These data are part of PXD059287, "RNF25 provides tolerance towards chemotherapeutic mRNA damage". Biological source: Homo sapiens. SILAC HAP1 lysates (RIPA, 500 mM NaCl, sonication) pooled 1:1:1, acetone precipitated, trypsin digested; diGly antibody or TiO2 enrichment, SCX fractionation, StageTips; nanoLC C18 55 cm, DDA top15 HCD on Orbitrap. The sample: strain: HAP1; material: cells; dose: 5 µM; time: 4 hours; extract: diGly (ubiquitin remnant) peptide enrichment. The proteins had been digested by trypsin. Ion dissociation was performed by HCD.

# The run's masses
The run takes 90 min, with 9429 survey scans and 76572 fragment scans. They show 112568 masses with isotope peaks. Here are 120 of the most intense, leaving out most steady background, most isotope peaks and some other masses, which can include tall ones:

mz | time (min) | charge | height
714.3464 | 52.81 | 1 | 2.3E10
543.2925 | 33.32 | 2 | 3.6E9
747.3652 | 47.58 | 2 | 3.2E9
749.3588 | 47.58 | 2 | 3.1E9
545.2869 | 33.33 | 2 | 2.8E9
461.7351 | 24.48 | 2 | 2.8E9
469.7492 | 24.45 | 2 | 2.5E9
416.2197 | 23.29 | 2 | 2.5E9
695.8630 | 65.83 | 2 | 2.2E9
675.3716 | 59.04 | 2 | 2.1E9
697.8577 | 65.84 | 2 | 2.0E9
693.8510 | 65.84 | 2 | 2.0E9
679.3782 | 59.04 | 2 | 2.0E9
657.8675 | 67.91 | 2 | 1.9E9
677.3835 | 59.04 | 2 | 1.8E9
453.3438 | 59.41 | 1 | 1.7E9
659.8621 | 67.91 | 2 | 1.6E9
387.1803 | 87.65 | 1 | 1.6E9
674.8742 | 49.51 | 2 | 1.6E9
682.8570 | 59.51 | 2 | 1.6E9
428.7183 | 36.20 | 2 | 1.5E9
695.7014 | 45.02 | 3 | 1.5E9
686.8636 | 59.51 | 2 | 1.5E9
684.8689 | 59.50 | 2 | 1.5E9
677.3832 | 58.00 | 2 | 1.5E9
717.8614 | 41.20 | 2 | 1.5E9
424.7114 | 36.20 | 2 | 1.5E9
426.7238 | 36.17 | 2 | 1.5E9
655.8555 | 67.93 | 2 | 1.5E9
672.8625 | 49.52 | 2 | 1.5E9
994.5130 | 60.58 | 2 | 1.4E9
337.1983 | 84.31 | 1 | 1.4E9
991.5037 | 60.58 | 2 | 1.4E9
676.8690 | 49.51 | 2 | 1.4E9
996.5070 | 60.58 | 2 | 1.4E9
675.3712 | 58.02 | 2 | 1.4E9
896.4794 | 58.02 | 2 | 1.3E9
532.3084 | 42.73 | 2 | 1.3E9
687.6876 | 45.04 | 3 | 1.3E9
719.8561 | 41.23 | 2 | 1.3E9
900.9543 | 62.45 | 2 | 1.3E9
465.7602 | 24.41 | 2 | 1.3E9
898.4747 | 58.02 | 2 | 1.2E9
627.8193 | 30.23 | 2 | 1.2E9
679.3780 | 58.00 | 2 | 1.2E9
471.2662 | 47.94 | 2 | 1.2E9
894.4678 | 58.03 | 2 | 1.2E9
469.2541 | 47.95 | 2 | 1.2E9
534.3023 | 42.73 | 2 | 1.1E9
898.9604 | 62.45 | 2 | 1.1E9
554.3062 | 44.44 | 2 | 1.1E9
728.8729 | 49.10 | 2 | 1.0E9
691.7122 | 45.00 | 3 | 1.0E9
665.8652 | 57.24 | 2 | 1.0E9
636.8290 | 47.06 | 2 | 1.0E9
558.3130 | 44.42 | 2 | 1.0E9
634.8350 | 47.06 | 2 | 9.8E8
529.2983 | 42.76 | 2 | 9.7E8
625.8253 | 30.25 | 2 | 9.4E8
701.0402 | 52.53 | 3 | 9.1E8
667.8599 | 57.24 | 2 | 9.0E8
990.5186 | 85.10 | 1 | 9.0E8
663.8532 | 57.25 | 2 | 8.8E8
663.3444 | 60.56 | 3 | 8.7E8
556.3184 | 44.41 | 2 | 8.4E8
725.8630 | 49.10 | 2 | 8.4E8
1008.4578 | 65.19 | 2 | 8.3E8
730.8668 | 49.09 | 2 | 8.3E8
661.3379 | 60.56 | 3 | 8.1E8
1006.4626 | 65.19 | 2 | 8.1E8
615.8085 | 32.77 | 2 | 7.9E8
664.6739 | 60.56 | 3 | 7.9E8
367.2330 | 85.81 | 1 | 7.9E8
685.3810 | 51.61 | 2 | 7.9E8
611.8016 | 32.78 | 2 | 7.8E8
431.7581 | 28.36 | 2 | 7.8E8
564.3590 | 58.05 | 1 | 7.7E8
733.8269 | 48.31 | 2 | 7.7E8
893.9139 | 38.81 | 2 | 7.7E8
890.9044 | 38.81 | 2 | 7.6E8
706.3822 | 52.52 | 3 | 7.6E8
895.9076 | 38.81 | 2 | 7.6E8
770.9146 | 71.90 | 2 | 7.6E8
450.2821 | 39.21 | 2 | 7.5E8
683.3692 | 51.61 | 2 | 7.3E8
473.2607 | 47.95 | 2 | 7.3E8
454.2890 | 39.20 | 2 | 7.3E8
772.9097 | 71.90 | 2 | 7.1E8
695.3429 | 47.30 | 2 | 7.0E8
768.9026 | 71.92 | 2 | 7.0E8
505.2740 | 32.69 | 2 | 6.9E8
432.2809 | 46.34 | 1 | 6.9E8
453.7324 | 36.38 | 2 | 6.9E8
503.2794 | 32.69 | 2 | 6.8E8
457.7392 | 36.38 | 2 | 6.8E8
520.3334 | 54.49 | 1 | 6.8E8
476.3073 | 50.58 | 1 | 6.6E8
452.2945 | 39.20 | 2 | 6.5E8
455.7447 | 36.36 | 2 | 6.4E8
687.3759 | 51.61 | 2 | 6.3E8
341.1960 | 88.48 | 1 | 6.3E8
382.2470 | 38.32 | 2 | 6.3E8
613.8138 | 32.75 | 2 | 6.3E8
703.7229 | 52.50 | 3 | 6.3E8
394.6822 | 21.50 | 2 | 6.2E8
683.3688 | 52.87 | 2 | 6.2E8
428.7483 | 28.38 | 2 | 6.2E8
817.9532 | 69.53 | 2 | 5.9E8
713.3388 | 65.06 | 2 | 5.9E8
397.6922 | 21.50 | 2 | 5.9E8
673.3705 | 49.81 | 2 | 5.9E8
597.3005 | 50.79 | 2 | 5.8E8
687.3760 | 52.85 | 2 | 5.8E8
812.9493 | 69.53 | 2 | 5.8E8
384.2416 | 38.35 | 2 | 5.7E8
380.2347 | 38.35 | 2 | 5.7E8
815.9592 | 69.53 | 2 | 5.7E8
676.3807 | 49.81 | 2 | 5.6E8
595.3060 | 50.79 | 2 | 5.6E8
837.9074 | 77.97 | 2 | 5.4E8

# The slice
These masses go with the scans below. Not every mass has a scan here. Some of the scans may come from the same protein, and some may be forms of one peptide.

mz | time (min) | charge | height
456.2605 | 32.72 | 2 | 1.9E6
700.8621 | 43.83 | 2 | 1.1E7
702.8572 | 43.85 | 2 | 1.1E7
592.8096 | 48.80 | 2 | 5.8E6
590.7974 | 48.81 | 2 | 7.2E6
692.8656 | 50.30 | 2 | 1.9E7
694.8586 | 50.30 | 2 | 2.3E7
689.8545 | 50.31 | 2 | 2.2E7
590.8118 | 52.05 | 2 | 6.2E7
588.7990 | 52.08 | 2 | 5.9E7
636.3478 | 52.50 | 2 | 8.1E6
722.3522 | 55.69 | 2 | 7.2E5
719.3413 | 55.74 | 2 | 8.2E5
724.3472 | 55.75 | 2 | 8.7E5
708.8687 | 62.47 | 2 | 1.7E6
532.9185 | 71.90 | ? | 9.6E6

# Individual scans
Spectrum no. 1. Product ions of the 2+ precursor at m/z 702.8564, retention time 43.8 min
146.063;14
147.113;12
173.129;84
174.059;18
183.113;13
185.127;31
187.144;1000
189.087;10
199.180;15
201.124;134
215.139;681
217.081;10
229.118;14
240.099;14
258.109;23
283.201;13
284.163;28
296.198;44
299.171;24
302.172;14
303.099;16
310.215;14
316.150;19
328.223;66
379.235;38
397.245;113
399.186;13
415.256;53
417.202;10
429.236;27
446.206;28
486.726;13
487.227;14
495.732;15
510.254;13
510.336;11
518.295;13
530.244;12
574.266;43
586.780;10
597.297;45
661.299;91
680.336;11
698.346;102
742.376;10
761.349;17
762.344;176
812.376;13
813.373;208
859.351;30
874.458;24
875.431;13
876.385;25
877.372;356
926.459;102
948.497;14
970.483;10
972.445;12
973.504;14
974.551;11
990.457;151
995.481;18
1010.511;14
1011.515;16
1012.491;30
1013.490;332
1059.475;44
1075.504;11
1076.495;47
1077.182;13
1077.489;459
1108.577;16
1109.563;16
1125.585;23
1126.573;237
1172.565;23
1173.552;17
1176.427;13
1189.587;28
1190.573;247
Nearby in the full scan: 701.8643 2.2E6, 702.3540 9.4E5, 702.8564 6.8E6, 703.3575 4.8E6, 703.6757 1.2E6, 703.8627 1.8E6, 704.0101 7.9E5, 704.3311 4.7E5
What it could be:
  TIISLDTSQM[+15.9949]NR[+10.0083]	99%
Peak identities: internal-IS-CO 173.129, internal-IS-H2O 183.113, y1+ 185.127, a2+ 187.144, internal-TS 189.087, internal-IS 201.124, b2+ 215.139, internal-DT 217.081, internal-LD 229.118, y2+ 299.171, b3-H2O+ 310.215, internal-SLD 316.150, b3+ 328.223, b4-H2O+ 397.245, b4+ 415.256, internal-ISLD 429.236, y3+ 446.206, y8-H2O++ 486.726, y8-H2O++ isotope 487.227, y8++ 495.732, y9-H2O++ 530.244, y4+ 574.266, y10-H2O++ 586.780, y5-CH4SO+ 597.297, y5+ 661.299, y6-CH4SO+ 698.346, y6+ 762.344, y7-CH4SO+ 813.373, y7+ 877.372, y8-CH4SO+ 926.459, y8-H2O+ 972.445, y8+ 990.457, y9-CH4SO+ 1013.490, y9-H2O+ 1059.475, y9+ 1077.489, y10-CH4SO+ 1126.573, y10-H2O+ 1172.565, y10-NH3+ 1173.552, y10+ 1190.573

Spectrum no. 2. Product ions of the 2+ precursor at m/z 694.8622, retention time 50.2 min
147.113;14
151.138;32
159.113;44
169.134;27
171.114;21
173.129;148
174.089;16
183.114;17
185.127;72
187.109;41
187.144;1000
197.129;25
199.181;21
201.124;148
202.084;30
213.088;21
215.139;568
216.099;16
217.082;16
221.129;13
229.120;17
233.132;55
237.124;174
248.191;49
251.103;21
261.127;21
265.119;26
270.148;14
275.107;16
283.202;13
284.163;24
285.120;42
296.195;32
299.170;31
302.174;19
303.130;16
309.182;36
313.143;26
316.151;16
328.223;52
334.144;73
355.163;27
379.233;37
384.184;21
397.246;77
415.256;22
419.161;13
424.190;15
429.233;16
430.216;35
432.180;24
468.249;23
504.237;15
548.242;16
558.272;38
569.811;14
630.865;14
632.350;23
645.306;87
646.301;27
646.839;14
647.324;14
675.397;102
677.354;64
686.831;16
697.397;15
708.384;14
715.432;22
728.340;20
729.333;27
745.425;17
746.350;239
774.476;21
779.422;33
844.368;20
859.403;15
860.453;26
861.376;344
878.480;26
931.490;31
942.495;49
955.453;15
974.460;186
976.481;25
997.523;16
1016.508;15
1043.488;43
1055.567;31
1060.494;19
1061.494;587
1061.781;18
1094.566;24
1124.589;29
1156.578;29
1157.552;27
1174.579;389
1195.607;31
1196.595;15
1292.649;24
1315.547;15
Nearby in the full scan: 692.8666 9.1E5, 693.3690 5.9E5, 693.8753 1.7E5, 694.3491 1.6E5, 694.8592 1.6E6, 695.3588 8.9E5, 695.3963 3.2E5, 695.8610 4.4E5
Against scan 1, the neutral mass is about 15.99 Da lighter. Shared peaks include scan 1's b2+, b3+, b4+, y1+ and y2+. Shifted by that mass: scan 1's y3+ to 430.216, y4+ to 558.272, y5+ to 645.306, y6+ to 746.350, y7+ to 861.376.
What it could be:
  TIISLDTSQMNR[+10.0083]	99%
Peak identities: internal-IS-CO 173.129, internal-IS-H2O 183.114, y1+ 185.127, a2+ 187.144, b2-H2O+ 197.129, internal-IS 201.124, b2+ 215.139, internal-SQ 216.099, internal-DT 217.082, internal-LD 229.120, y2+ 299.170, internal-SLD 316.151, b3+ 328.223, b4-H2O+ 397.246, b4+ 415.256, internal-ISLD 429.233, y3+ 430.216, y4+ 558.272, y5+ 645.306, y6-H2O+ 728.340, y6+ 746.350, y7+ 861.376, y8+ 974.460, y9-H2O+ 1043.488, y9+ 1061.494, y10-H2O+ 1156.578, y10-NH3+ 1157.552, y10+ 1174.579

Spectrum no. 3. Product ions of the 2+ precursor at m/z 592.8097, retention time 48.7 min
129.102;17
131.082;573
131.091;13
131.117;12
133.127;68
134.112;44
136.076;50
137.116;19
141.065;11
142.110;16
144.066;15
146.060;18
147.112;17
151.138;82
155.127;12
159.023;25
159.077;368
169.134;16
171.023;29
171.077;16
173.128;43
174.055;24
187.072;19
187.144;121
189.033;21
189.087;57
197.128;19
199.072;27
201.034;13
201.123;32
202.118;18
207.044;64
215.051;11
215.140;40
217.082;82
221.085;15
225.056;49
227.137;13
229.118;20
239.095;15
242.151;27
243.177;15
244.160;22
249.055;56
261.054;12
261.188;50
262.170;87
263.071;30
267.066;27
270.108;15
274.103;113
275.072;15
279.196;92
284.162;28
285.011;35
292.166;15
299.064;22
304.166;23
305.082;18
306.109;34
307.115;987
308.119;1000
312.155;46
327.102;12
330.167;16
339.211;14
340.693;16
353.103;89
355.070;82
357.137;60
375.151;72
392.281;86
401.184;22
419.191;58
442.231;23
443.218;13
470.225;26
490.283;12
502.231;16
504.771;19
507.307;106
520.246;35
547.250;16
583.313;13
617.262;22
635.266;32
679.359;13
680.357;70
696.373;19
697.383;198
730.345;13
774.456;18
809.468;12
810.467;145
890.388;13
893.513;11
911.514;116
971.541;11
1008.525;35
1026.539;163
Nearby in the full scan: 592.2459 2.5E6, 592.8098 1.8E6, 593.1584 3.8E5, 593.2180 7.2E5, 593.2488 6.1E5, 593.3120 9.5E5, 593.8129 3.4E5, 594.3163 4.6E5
What it could be:
  SADTLWDIQK[+8.0142]	98%
Peak identities: a2+ 131.082, y1-H2O+ 137.116, b2-H2O+ 141.065, y1+ 155.127, b2+ 159.077, b3+ 274.103, internal-DTL-H2O 312.155, internal-DTL 330.167, b4-H2O+ 357.137, b4+ 375.151, b5-H2O+ 470.225, y8-H2O++ 504.771, y5-H2O+ 679.359, y5-NH3+ 680.357, y5+ 697.383, y6+ 810.467, y7-H2O+ 893.513, y7+ 911.514, y8-H2O+ 1008.525, y8+ 1026.539

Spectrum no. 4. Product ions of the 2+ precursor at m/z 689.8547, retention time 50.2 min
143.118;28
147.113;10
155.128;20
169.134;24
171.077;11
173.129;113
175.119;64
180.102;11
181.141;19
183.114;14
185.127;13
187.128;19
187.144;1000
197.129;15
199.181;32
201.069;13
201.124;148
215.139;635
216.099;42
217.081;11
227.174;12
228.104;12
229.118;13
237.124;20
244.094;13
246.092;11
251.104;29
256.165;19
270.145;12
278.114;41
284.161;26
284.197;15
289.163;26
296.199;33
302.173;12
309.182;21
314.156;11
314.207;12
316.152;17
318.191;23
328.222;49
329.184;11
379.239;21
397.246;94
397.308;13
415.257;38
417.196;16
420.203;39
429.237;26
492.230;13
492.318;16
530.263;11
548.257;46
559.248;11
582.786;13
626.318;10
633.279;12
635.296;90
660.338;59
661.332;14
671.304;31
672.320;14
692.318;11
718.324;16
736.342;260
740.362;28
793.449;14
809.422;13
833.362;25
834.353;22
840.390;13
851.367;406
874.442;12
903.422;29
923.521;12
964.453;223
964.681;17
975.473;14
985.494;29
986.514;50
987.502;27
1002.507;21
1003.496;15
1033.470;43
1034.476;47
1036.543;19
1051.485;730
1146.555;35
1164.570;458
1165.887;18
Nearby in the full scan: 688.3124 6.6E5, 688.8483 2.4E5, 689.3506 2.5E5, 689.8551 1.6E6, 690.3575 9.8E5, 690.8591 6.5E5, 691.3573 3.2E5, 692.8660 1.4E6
Against scan 2, the neutral mass is about 10.02 Da lighter. Recurring here: scan 2's b2+, b3+ and b4+. Shifted by that mass: scan 2's y2+ to 289.163, y3+ to 420.203, y4+ to 548.257, y5+ to 635.296, y6+ to 736.342.
What it could be:
  TIISLDTSQMNR	99%
Peak identities: internal-IS-CO 173.129, y1+ 175.119, internal-IS-H2O 183.114, a2+ 187.144, b2-H2O+ 197.129, internal-II-CO 199.181, internal-IS 201.124, b2+ 215.139, internal-SQ 216.099, internal-DT 217.081, internal-II 227.174, internal-LD 229.118, internal-MN 246.092, y2+ 289.163, internal-IIS-H2O 296.199, internal-IIS 314.207, internal-SLD 316.152, b3+ 328.222, b4-H2O+ 397.246, b4+ 415.257, internal-SLDT 417.196, y3+ 420.203, internal-ISLD 429.237, y4+ 548.257, y10++ 582.786, y5+ 635.296, y6-H2O+ 718.324, y6+ 736.342, y7-H2O+ 833.362, y7-NH3+ 834.353, y7+ 851.367, y8+ 964.453, y9-H2O+ 1033.470, y9-H2O+ isotope 1034.476, y9+ 1051.485, y10-H2O+ 1146.555, y10+ 1164.570

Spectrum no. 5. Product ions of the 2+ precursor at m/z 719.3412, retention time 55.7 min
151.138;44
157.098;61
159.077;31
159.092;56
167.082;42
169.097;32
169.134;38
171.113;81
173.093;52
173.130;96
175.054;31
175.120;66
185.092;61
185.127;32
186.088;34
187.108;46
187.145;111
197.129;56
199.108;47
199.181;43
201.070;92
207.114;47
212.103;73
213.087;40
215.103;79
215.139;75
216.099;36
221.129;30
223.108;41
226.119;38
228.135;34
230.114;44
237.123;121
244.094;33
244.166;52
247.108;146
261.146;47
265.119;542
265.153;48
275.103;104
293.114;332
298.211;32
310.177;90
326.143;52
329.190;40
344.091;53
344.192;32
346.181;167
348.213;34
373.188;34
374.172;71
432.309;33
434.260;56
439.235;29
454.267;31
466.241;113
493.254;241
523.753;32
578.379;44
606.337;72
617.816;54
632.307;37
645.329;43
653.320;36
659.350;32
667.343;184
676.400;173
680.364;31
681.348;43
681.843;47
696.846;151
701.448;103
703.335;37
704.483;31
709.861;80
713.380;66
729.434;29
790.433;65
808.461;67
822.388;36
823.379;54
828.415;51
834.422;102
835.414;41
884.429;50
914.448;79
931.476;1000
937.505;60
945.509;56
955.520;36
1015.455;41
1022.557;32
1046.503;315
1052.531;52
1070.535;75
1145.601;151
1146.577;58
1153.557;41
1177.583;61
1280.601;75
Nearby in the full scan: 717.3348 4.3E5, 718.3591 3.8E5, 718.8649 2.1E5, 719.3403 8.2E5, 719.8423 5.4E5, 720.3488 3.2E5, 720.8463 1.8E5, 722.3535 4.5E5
What it could be:
  EYVDPNNIFGNR	99%
Peak identities: y1+ 175.120, a2+ 265.119, b2-H2O+ 275.103, b2+ 293.114, y3+ 346.181, b3-H2O+ 374.172, y8++ 466.241, y4+ 493.254, y9++ 523.753, y5+ 606.337, y7+ 834.422, y8-NH3+ 914.448, y8+ 931.476, y9+ 1046.503

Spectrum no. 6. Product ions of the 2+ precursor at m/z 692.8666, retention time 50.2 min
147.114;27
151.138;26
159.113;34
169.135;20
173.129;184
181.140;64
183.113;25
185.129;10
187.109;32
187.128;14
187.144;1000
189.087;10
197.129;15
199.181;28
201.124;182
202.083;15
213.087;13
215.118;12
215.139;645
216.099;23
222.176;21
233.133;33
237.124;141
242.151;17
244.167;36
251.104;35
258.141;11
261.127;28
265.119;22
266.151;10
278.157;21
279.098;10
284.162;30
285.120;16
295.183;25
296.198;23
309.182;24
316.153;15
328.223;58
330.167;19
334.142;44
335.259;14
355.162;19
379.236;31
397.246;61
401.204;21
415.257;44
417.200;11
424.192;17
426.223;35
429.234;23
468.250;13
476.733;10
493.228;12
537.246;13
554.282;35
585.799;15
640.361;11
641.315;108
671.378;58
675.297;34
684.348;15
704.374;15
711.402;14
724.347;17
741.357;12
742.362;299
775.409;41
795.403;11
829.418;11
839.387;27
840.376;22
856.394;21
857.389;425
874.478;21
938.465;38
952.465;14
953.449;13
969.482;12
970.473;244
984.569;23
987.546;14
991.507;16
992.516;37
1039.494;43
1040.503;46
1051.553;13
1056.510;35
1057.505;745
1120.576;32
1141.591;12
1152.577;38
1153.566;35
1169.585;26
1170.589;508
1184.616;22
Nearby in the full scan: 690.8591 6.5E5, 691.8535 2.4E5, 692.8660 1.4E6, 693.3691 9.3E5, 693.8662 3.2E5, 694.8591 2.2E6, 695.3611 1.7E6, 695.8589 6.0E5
Against scan 4, the neutral mass is about 6.02 Da heavier. Shared peaks include that scan's b2+, b3+ and b4+. Moved by the same mass: scan 4's y1+ to 181.140, y2+ to 295.183, y3+ to 426.223, y4+ to 554.282, y5+ to 641.315.
What it could be:
  TIISLDTSQMNR[+6.0201]	99%
Peak identities: internal-IS-CO 173.129, y1+ 181.140, internal-IS-H2O 183.113, a2+ 187.144, internal-TS 189.087, b2-H2O+ 197.129, internal-IS 201.124, b2+ 215.139, internal-SQ 216.099, y2-NH3+ 278.157, y2+ 295.183, internal-SLD 316.153, b3+ 328.223, internal-LDT 330.167, b4-H2O+ 397.246, b4+ 415.257, internal-SLDT 417.200, y3+ 426.223, internal-ISLD 429.234, y8-H2O++ 476.733, y4+ 554.282, y10++ 585.799, y5+ 641.315, prec-NH3++ 684.348, y6-H2O+ 724.347, y6+ 742.362, y7+ 857.389, y8-H2O+ 952.465, y8-NH3+ 953.449, y8+ 970.473, y9-H2O+ 1039.494, y9-H2O+ isotope 1040.503, y9+ 1057.505, y10-H2O+ 1152.577, y10-NH3+ 1153.566, y10+ 1170.589

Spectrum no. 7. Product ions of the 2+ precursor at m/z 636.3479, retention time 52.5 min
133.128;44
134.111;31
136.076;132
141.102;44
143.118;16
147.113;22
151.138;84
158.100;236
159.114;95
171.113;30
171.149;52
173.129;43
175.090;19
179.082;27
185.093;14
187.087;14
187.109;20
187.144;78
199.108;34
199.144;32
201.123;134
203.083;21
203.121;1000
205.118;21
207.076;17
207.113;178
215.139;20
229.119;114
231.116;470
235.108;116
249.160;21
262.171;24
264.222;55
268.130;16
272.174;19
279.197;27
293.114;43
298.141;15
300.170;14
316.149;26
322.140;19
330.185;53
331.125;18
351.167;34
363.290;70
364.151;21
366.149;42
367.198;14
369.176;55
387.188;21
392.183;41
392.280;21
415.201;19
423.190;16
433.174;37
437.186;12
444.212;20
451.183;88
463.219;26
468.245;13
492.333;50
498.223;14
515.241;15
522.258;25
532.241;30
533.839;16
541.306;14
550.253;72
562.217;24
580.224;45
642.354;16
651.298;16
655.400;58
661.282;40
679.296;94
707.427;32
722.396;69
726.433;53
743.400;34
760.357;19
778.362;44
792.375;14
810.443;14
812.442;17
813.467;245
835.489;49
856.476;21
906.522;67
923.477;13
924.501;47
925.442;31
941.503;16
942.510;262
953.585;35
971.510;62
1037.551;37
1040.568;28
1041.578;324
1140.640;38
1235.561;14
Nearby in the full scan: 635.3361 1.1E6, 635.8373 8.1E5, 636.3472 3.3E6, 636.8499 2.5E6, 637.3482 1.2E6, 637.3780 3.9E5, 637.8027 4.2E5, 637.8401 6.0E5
What it could be:
  MVVESAYEVIK[+4.0251]	99%
Peak identities: y1-H2O+ 133.128, y1-NH3+ 134.111, imm Y 136.076, y1+ 151.138, internal-VV-CO 171.149, internal-VV 199.144, internal-VE-CO 201.123, a2+ 203.121, internal-AY-CO 207.113, internal-VE 229.119, b2+ 231.116, internal-AY 235.108, y2+ 264.222, internal-YE 293.114, internal-VES-H2O 298.141, internal-VES 316.149, internal-SAY 322.140, b3+ 330.185, y3+ 363.290, internal-AYE 364.151, internal-VESA 387.188, internal-YEV 392.183, internal-ESAY 451.183, internal-AYEV 463.219, y4+ 492.333, y5+ 655.400, y6+ 726.433, y7+ 813.467, y8-H2O+ 924.501, y8+ 942.510, y9+ 1041.578, y10+ 1140.640

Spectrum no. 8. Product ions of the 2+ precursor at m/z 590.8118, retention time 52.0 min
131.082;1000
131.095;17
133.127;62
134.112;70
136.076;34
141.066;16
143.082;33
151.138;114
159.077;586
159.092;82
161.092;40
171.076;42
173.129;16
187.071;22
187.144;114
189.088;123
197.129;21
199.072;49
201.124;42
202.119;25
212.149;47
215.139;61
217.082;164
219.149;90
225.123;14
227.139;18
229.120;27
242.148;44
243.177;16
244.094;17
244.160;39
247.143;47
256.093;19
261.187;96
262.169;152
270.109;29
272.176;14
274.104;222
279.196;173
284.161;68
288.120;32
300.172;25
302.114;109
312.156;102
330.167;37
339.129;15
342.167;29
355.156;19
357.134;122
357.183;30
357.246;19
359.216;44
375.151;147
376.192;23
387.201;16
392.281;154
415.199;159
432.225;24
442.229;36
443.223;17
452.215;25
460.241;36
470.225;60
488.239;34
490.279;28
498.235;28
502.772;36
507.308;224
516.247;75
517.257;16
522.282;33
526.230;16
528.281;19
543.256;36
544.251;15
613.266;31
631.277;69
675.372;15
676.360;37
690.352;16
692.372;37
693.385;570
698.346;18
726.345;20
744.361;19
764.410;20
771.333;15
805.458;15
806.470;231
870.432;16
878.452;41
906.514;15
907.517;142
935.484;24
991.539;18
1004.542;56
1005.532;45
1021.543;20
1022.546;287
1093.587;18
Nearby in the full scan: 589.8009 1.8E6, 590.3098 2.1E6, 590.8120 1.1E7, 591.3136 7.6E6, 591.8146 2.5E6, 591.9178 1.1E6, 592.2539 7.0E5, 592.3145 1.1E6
Compared with scan 3, the neutral mass is about 4.00 Da lighter. The peaks in common include scan 3's b2+, b3+ and b4+. Shifted by that mass: scan 3's y5+ to 693.385, y6+ to 806.470, y7+ to 907.517, y8+ to 1022.546.
What it could be:
  SADTLWDIQK[+4.0251]	99%
Peak identities: a2+ 131.082, y1-H2O+ 133.127, y1-NH3+ 134.112, b2-H2O+ 141.066, y1+ 151.138, b2+ 159.077, imm W 159.092, internal-AD 187.071, internal-TL-CO 187.144, internal-DT-CO 189.088, internal-TL-H2O 197.129, internal-DT-H2O 199.072, internal-DI-CO 201.124, internal-TL 215.139, internal-DT 217.082, internal-DI 229.120, internal-IQ 242.148, b3-H2O+ 256.093, y2-H2O+ 261.187, y2-NH3+ 262.169, internal-ADT-H2O 270.109, internal-LW-CO 272.176, b3+ 274.104, y2+ 279.196, internal-ADT 288.120, internal-LW 300.172, internal-WD 302.114, internal-DTL-H2O 312.156, internal-DTL 330.167, b4+ 375.151, y3+ 392.281, internal-LWD 415.199, a5+ 460.241, b5-H2O+ 470.225, b5+ 488.239, y4-NH3+ 490.279, y8-H2O++ 502.772, y4+ 507.308, internal-DTLW 516.247, internal-LWDI 528.281, internal-WDIQ 543.256, y5-H2O+ 675.372, y5-NH3+ 676.360, y5+ 693.385, b7-H2O+ 771.333, y6+ 806.470, y7+ 907.517, y8-H2O+ 1004.542, y8+ 1022.546, y9+ 1093.587

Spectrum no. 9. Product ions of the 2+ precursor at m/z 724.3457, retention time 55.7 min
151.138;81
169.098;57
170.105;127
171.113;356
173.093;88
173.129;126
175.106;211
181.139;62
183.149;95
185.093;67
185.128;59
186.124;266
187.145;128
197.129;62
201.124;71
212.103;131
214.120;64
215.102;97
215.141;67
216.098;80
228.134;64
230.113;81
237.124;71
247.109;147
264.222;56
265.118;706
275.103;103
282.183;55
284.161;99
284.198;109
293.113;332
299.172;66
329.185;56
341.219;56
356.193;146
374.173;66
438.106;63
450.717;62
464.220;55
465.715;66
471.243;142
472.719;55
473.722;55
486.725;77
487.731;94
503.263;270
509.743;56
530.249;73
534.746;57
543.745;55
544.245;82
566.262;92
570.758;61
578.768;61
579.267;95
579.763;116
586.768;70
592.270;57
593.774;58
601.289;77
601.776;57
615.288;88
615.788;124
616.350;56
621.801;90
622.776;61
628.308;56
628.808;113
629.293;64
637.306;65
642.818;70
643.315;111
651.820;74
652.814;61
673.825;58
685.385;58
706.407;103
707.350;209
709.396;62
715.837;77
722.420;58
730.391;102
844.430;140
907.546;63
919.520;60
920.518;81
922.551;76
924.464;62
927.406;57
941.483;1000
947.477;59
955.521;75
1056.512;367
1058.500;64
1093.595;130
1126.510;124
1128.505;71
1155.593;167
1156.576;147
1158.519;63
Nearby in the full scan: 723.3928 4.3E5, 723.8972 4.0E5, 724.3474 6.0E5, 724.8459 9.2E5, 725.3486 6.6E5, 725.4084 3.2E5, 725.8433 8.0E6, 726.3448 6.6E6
Compared with scan 5, this peptide measures about 10.01 Da heavier. The peaks in common include scan 5's b2+. Shifted by that mass: that scan's y1+ to 185.128, y3+ to 356.193, y4+ to 503.263, y5+ to 616.350, y7+ to 844.430.
What it could be:
  EYVDPNNIFGNR[+10.0083]	99%
Peak identities: y1+ 185.128, a2+ 265.118, b2-H2O+ 275.103, b2+ 293.113, y2+ 299.172, y3+ 356.193, b3-H2O+ 374.173, y8++ 471.243, y4+ 503.263, y5+ 616.350, prec-NH3++ 715.837, y6+ 730.391, y7+ 844.430, y8-NH3+ 924.464, b8-H2O+ 927.406, y8+ 941.483, y9+ 1056.512, y10+ 1155.593

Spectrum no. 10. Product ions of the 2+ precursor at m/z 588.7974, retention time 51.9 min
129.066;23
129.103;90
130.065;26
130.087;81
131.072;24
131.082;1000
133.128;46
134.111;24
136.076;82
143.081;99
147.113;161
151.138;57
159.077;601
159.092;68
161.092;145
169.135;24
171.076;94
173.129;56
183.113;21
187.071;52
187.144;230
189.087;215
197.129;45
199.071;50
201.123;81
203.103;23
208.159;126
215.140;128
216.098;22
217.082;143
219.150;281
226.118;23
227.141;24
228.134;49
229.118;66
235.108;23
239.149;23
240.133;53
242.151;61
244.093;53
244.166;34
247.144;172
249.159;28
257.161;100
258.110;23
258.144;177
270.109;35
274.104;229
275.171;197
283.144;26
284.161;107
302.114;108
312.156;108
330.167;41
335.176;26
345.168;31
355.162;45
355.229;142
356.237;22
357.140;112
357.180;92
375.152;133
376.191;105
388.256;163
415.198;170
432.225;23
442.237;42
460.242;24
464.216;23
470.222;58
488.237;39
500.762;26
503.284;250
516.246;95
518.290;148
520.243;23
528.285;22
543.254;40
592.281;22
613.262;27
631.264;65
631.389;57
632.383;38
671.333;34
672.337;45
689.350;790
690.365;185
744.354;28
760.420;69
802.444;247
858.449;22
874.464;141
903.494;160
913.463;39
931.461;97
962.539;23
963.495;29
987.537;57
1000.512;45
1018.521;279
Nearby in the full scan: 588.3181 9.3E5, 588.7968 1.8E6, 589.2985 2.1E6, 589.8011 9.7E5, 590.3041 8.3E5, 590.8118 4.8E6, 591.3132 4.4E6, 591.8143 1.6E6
Against scan 8, this peptide measures about 4.03 Da lighter. Shared peaks include scan 8's b2+, b3+, b4+ and b5+. Moved by the same mass: scan 8's y1+ to 147.113, y2+ to 275.171, y3+ to 388.256, y4+ to 503.284, y6+ to 802.444.
What it could be:
  SADTLWDIQK	99%
Peak identities: y1-H2O+ 129.103, y1-NH3+ 130.087, a2+ 131.082, y1+ 147.113, b2+ 159.077, imm W 159.092, internal-AD 187.071, internal-TL-CO 187.144, internal-DT-CO 189.087, internal-TL-H2O 197.129, internal-DT-H2O 199.071, internal-DI-CO 201.123, internal-TL 215.140, internal-DT 217.082, internal-DI 229.118, internal-IQ 242.151, y2-H2O+ 257.161, y2-NH3+ 258.144, b3+ 274.104, y2+ 275.171, internal-WD 302.114, internal-DTL-H2O 312.156, internal-DTL 330.167, b4-H2O+ 357.140, internal-DIQ 357.180, b4+ 375.152, y3+ 388.256, internal-LWD 415.198, a5+ 460.242, b5-H2O+ 470.222, b5+ 488.237, y8-H2O++ 500.762, y4+ 503.284, internal-DTLW 516.246, internal-LWDI 528.285, internal-WDIQ 543.254, y5-NH3+ 672.337, y6+ 802.444, y7+ 903.494, y8-H2O+ 1000.512, y8+ 1018.521

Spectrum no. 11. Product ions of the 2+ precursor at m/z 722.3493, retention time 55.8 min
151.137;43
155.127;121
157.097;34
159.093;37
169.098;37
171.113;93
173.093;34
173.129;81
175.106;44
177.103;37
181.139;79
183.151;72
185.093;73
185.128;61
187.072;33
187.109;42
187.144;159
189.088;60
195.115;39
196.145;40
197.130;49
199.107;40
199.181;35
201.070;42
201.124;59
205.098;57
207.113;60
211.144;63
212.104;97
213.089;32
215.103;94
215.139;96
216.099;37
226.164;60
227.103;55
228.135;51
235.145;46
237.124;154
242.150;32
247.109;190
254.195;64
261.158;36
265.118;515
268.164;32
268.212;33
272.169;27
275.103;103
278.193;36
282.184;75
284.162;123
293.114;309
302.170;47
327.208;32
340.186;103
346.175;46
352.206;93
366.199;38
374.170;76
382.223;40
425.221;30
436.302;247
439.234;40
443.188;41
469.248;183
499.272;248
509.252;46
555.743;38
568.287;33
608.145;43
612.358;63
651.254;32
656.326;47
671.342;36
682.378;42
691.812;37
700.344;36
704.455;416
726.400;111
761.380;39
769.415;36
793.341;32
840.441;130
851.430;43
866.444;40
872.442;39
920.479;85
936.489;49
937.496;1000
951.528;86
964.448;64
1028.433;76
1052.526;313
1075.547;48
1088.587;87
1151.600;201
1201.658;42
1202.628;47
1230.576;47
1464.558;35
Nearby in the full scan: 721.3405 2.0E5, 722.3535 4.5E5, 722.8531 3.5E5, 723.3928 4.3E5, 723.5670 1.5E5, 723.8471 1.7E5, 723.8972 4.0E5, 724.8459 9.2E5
Against scan 5, the neutral mass is about 6.02 Da heavier. The peaks in common include that scan's b2+. Shifted by that mass: scan 5's y1+ to 181.139, y3+ to 352.206, y4+ to 499.272, y5+ to 612.358, y7+ to 840.441.
What it could be:
  EYVDPNNIFGNR[+6.0201]	99%
Peak identities: internal-FG-CO 177.103, y1+ 181.139, internal-DP-CO 185.093, internal-VD-CO 187.109, internal-FG 205.098, internal-PN 212.104, internal-DP 213.089, internal-VD 215.103, internal-NI 228.135, internal-IF 261.158, a2+ 265.118, b2-H2O+ 275.103, b2+ 293.114, y3+ 352.206, b3-H2O+ 374.170, internal-PNNI 439.234, y8++ 469.248, y4+ 499.272, y5+ 612.358, y6+ 726.400, y7+ 840.441, y8-NH3+ 920.479, y8+ 937.496, y9+ 1052.526, y10+ 1151.600

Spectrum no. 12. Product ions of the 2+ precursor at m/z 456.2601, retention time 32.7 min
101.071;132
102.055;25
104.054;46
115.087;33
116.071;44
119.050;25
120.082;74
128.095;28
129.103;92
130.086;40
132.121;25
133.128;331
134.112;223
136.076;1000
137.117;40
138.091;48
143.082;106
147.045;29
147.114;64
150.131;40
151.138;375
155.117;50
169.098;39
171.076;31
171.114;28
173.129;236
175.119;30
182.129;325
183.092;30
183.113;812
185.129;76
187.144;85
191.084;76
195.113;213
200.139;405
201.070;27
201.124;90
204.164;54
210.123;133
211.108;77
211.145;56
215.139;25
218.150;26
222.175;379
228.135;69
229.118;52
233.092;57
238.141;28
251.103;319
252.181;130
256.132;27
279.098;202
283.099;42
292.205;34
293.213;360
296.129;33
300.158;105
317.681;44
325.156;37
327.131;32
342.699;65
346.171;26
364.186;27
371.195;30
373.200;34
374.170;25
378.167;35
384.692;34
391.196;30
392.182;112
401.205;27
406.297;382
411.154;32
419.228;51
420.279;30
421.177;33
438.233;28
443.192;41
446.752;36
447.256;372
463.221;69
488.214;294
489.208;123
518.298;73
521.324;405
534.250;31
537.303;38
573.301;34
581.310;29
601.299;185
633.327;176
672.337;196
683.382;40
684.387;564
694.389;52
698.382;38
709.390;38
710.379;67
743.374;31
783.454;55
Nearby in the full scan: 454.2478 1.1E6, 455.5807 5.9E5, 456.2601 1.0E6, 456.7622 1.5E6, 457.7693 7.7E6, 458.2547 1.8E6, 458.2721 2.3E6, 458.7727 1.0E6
What it could be:
  QVYDIAAK[+4.0251]	99%
Peak identities: a1+ 101.071, internal-AA-CO 115.087, y1-H2O+ 133.128, y1-NH3+ 134.112, imm Y 136.076, internal-AA 143.082, y1+ 151.138, internal-IA 185.129, a2+ 200.139, internal-DI-CO 201.124, y2-H2O+ 204.164, b2-H2O+ 210.123, b2-NH3+ 211.108, y2+ 222.175, b2+ 228.135, internal-DI 229.118, internal-YD-CO 251.103, internal-YD 279.098, y3+ 293.213, internal-DIA 300.158, y6++ 342.699, internal-DIAA 371.195, b3-NH3+ 374.170, internal-VYD 378.167, b3+ 391.196, internal-YDI 392.182, y4+ 406.297, prec-H2O++ 447.256, internal-YDIA 463.221, b4-H2O+ 488.214, y5+ 521.324, b5-H2O+ 601.299, b6-H2O+ 672.337, y6+ 684.387, b7-H2O+ 743.374, y7+ 783.454

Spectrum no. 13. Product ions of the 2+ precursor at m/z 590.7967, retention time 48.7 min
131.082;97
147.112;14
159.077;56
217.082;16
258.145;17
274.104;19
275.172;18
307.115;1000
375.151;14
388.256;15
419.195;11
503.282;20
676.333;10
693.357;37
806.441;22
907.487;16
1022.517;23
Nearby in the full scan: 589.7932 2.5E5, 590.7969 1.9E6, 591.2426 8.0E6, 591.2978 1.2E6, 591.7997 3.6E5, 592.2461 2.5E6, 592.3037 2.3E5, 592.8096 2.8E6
Relative to scan 10, the neutral mass is about 4.00 Da heavier. Shared peaks include that scan's b2+, b3+, b4+, y1+, y2+, y3+ and y4+. Moved by the same mass: scan 10's y6+ to 806.441, y7+ to 907.487, y8+ to 1022.517.
What it could be:
  SADTLW[+3.9949]DIQK	90%
Peak identities: a2+ 131.082, y1+ 147.112, b2+ 159.077, y2-NH3+ 258.145, b3+ 274.104, y2+ 275.172, b4+ 375.151, y3+ 388.256, internal-LW[+3.9949]D 419.195, y4+ 503.282, y5-NH3+ 676.333, y5+ 693.357, y6+ 806.441, y7+ 907.487, y8+ 1022.517

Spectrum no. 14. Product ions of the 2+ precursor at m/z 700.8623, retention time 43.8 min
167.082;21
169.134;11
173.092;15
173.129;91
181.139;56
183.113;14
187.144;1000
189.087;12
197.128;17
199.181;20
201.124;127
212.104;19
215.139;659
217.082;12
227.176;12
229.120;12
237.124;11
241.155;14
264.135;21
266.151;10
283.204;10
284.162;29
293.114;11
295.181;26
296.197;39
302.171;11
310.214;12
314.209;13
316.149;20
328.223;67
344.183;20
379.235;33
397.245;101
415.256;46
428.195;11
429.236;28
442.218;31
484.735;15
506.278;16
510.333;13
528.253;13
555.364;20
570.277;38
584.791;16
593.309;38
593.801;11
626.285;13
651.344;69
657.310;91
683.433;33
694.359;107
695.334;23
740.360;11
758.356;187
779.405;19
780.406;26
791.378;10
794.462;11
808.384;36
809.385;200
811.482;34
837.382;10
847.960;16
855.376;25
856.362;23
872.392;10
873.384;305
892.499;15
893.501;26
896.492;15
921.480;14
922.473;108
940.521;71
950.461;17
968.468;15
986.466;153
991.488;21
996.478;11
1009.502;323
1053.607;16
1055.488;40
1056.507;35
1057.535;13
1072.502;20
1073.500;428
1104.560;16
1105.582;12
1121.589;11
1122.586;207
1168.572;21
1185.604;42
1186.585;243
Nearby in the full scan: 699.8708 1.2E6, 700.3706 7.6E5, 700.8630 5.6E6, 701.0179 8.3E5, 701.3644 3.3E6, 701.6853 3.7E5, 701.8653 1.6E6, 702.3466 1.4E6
Compared with scan 6, the neutral mass is about 15.99 Da heavier. The peaks in common include that scan's b2+, b3+, b4+, y1+ and y2+. Shifted by that mass: scan 6's y3+ to 442.218, y4+ to 570.277, y5+ to 657.310, y6+ to 758.356, y7+ to 873.384.
What it could be:
  TIISLDTSQM[+15.9949]NR[+6.0201]	99%
Peak identities: internal-IS-CO 173.129, y1+ 181.139, internal-IS-H2O 183.113, a2+ 187.144, internal-TS 189.087, b2-H2O+ 197.128, internal-II-CO 199.181, internal-IS 201.124, b2+ 215.139, internal-DT 217.082, internal-II 227.176, internal-LD 229.120, y2+ 295.181, internal-IIS-H2O 296.197, b3-H2O+ 310.214, internal-IIS 314.209, internal-SLD 316.149, b3+ 328.223, b4-H2O+ 397.245, b4+ 415.256, internal-ISLD 429.236, y3+ 442.218, y8-H2O++ 484.735, y4-CH4SO+ 506.278, b5-H2O+ 510.333, y9-H2O++ 528.253, y4+ 570.277, y10-H2O++ 584.791, y5-CH4SO+ 593.309, y10++ 593.801, y5+ 657.310, y6-CH4SO+ 694.359, y6+ 758.356, y7-CH4SO+ 809.385, y7-H2O+ 855.376, y7-NH3+ 856.362, y7+ 873.384, y8-CH4SO+ 922.473, y8+ 986.466, y9-CH4SO+ 1009.502, y9-H2O+ 1055.488, y9+ 1073.500, y10-CH4SO+ 1122.586, y10-H2O+ 1168.572, y10+ 1186.585

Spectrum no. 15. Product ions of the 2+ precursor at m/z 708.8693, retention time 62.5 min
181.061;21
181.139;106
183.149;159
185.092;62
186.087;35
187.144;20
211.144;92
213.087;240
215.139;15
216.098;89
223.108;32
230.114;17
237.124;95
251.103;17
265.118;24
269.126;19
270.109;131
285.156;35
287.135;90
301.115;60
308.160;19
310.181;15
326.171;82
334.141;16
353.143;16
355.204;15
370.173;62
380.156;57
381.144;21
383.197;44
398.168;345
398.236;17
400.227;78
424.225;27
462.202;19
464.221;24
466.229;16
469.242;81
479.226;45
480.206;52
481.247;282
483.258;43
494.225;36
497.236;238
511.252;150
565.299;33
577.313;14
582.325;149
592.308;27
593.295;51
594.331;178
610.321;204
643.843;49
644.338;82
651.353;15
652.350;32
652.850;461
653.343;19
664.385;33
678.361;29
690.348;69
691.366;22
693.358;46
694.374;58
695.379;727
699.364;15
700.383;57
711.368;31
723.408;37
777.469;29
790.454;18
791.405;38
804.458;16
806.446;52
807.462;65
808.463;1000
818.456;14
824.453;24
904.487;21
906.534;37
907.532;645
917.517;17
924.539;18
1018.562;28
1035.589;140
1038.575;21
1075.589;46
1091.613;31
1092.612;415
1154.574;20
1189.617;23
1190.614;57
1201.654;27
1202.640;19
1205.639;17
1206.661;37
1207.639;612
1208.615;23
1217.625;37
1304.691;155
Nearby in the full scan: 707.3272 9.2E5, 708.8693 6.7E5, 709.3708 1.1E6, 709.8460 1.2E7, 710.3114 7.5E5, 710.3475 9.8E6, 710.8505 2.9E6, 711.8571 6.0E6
What it could be: unassigned

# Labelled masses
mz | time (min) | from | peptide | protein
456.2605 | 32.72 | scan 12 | QVYDIAAK[+4.0251] | AGPS
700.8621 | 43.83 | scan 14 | TIISLDTSQM[+15.9949]NR[+6.0201] | AGPS
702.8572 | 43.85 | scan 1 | TIISLDTSQM[+15.9949]NR[+10.0083] | AGPS
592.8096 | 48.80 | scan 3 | SADTLWDIQK[+8.0142] | LDHB
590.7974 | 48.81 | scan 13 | SADTLW[+3.9949]DIQK | LDHB
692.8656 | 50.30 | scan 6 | TIISLDTSQMNR[+6.0201] | AGPS
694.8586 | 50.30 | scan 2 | TIISLDTSQMNR[+10.0083] | AGPS
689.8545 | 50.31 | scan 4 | TIISLDTSQMNR | AGPS
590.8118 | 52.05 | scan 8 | SADTLWDIQK[+4.0251] | LDHB
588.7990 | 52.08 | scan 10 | SADTLWDIQK | LDHB
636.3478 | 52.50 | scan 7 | MVVESAYEVIK[+4.0251] | LDHB
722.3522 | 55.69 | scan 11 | EYVDPNNIFGNR[+6.0201] | AGPS
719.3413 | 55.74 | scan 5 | EYVDPNNIFGNR | AGPS
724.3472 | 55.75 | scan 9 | EYVDPNNIFGNR[+10.0083] | AGPS
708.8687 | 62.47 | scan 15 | not assigned | -
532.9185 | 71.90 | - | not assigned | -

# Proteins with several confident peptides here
- Scans 1, 2, 4, 5, 6, 9, 11, 12 and 14: 3 peptides of Alkyldihydroxyacetonephosphate synthase, peroxisomal (AGPS, O00116). These scans cover residues 254-265, 483-490 and 644-655 of its 658 residues.
- Scans 3, 7, 8, 10 and 13: 2 peptides of L-lactate dehydrogenase B chain (LDHB, P07195). These scans cover residues 234-244 and 320-329 of its 334 residues.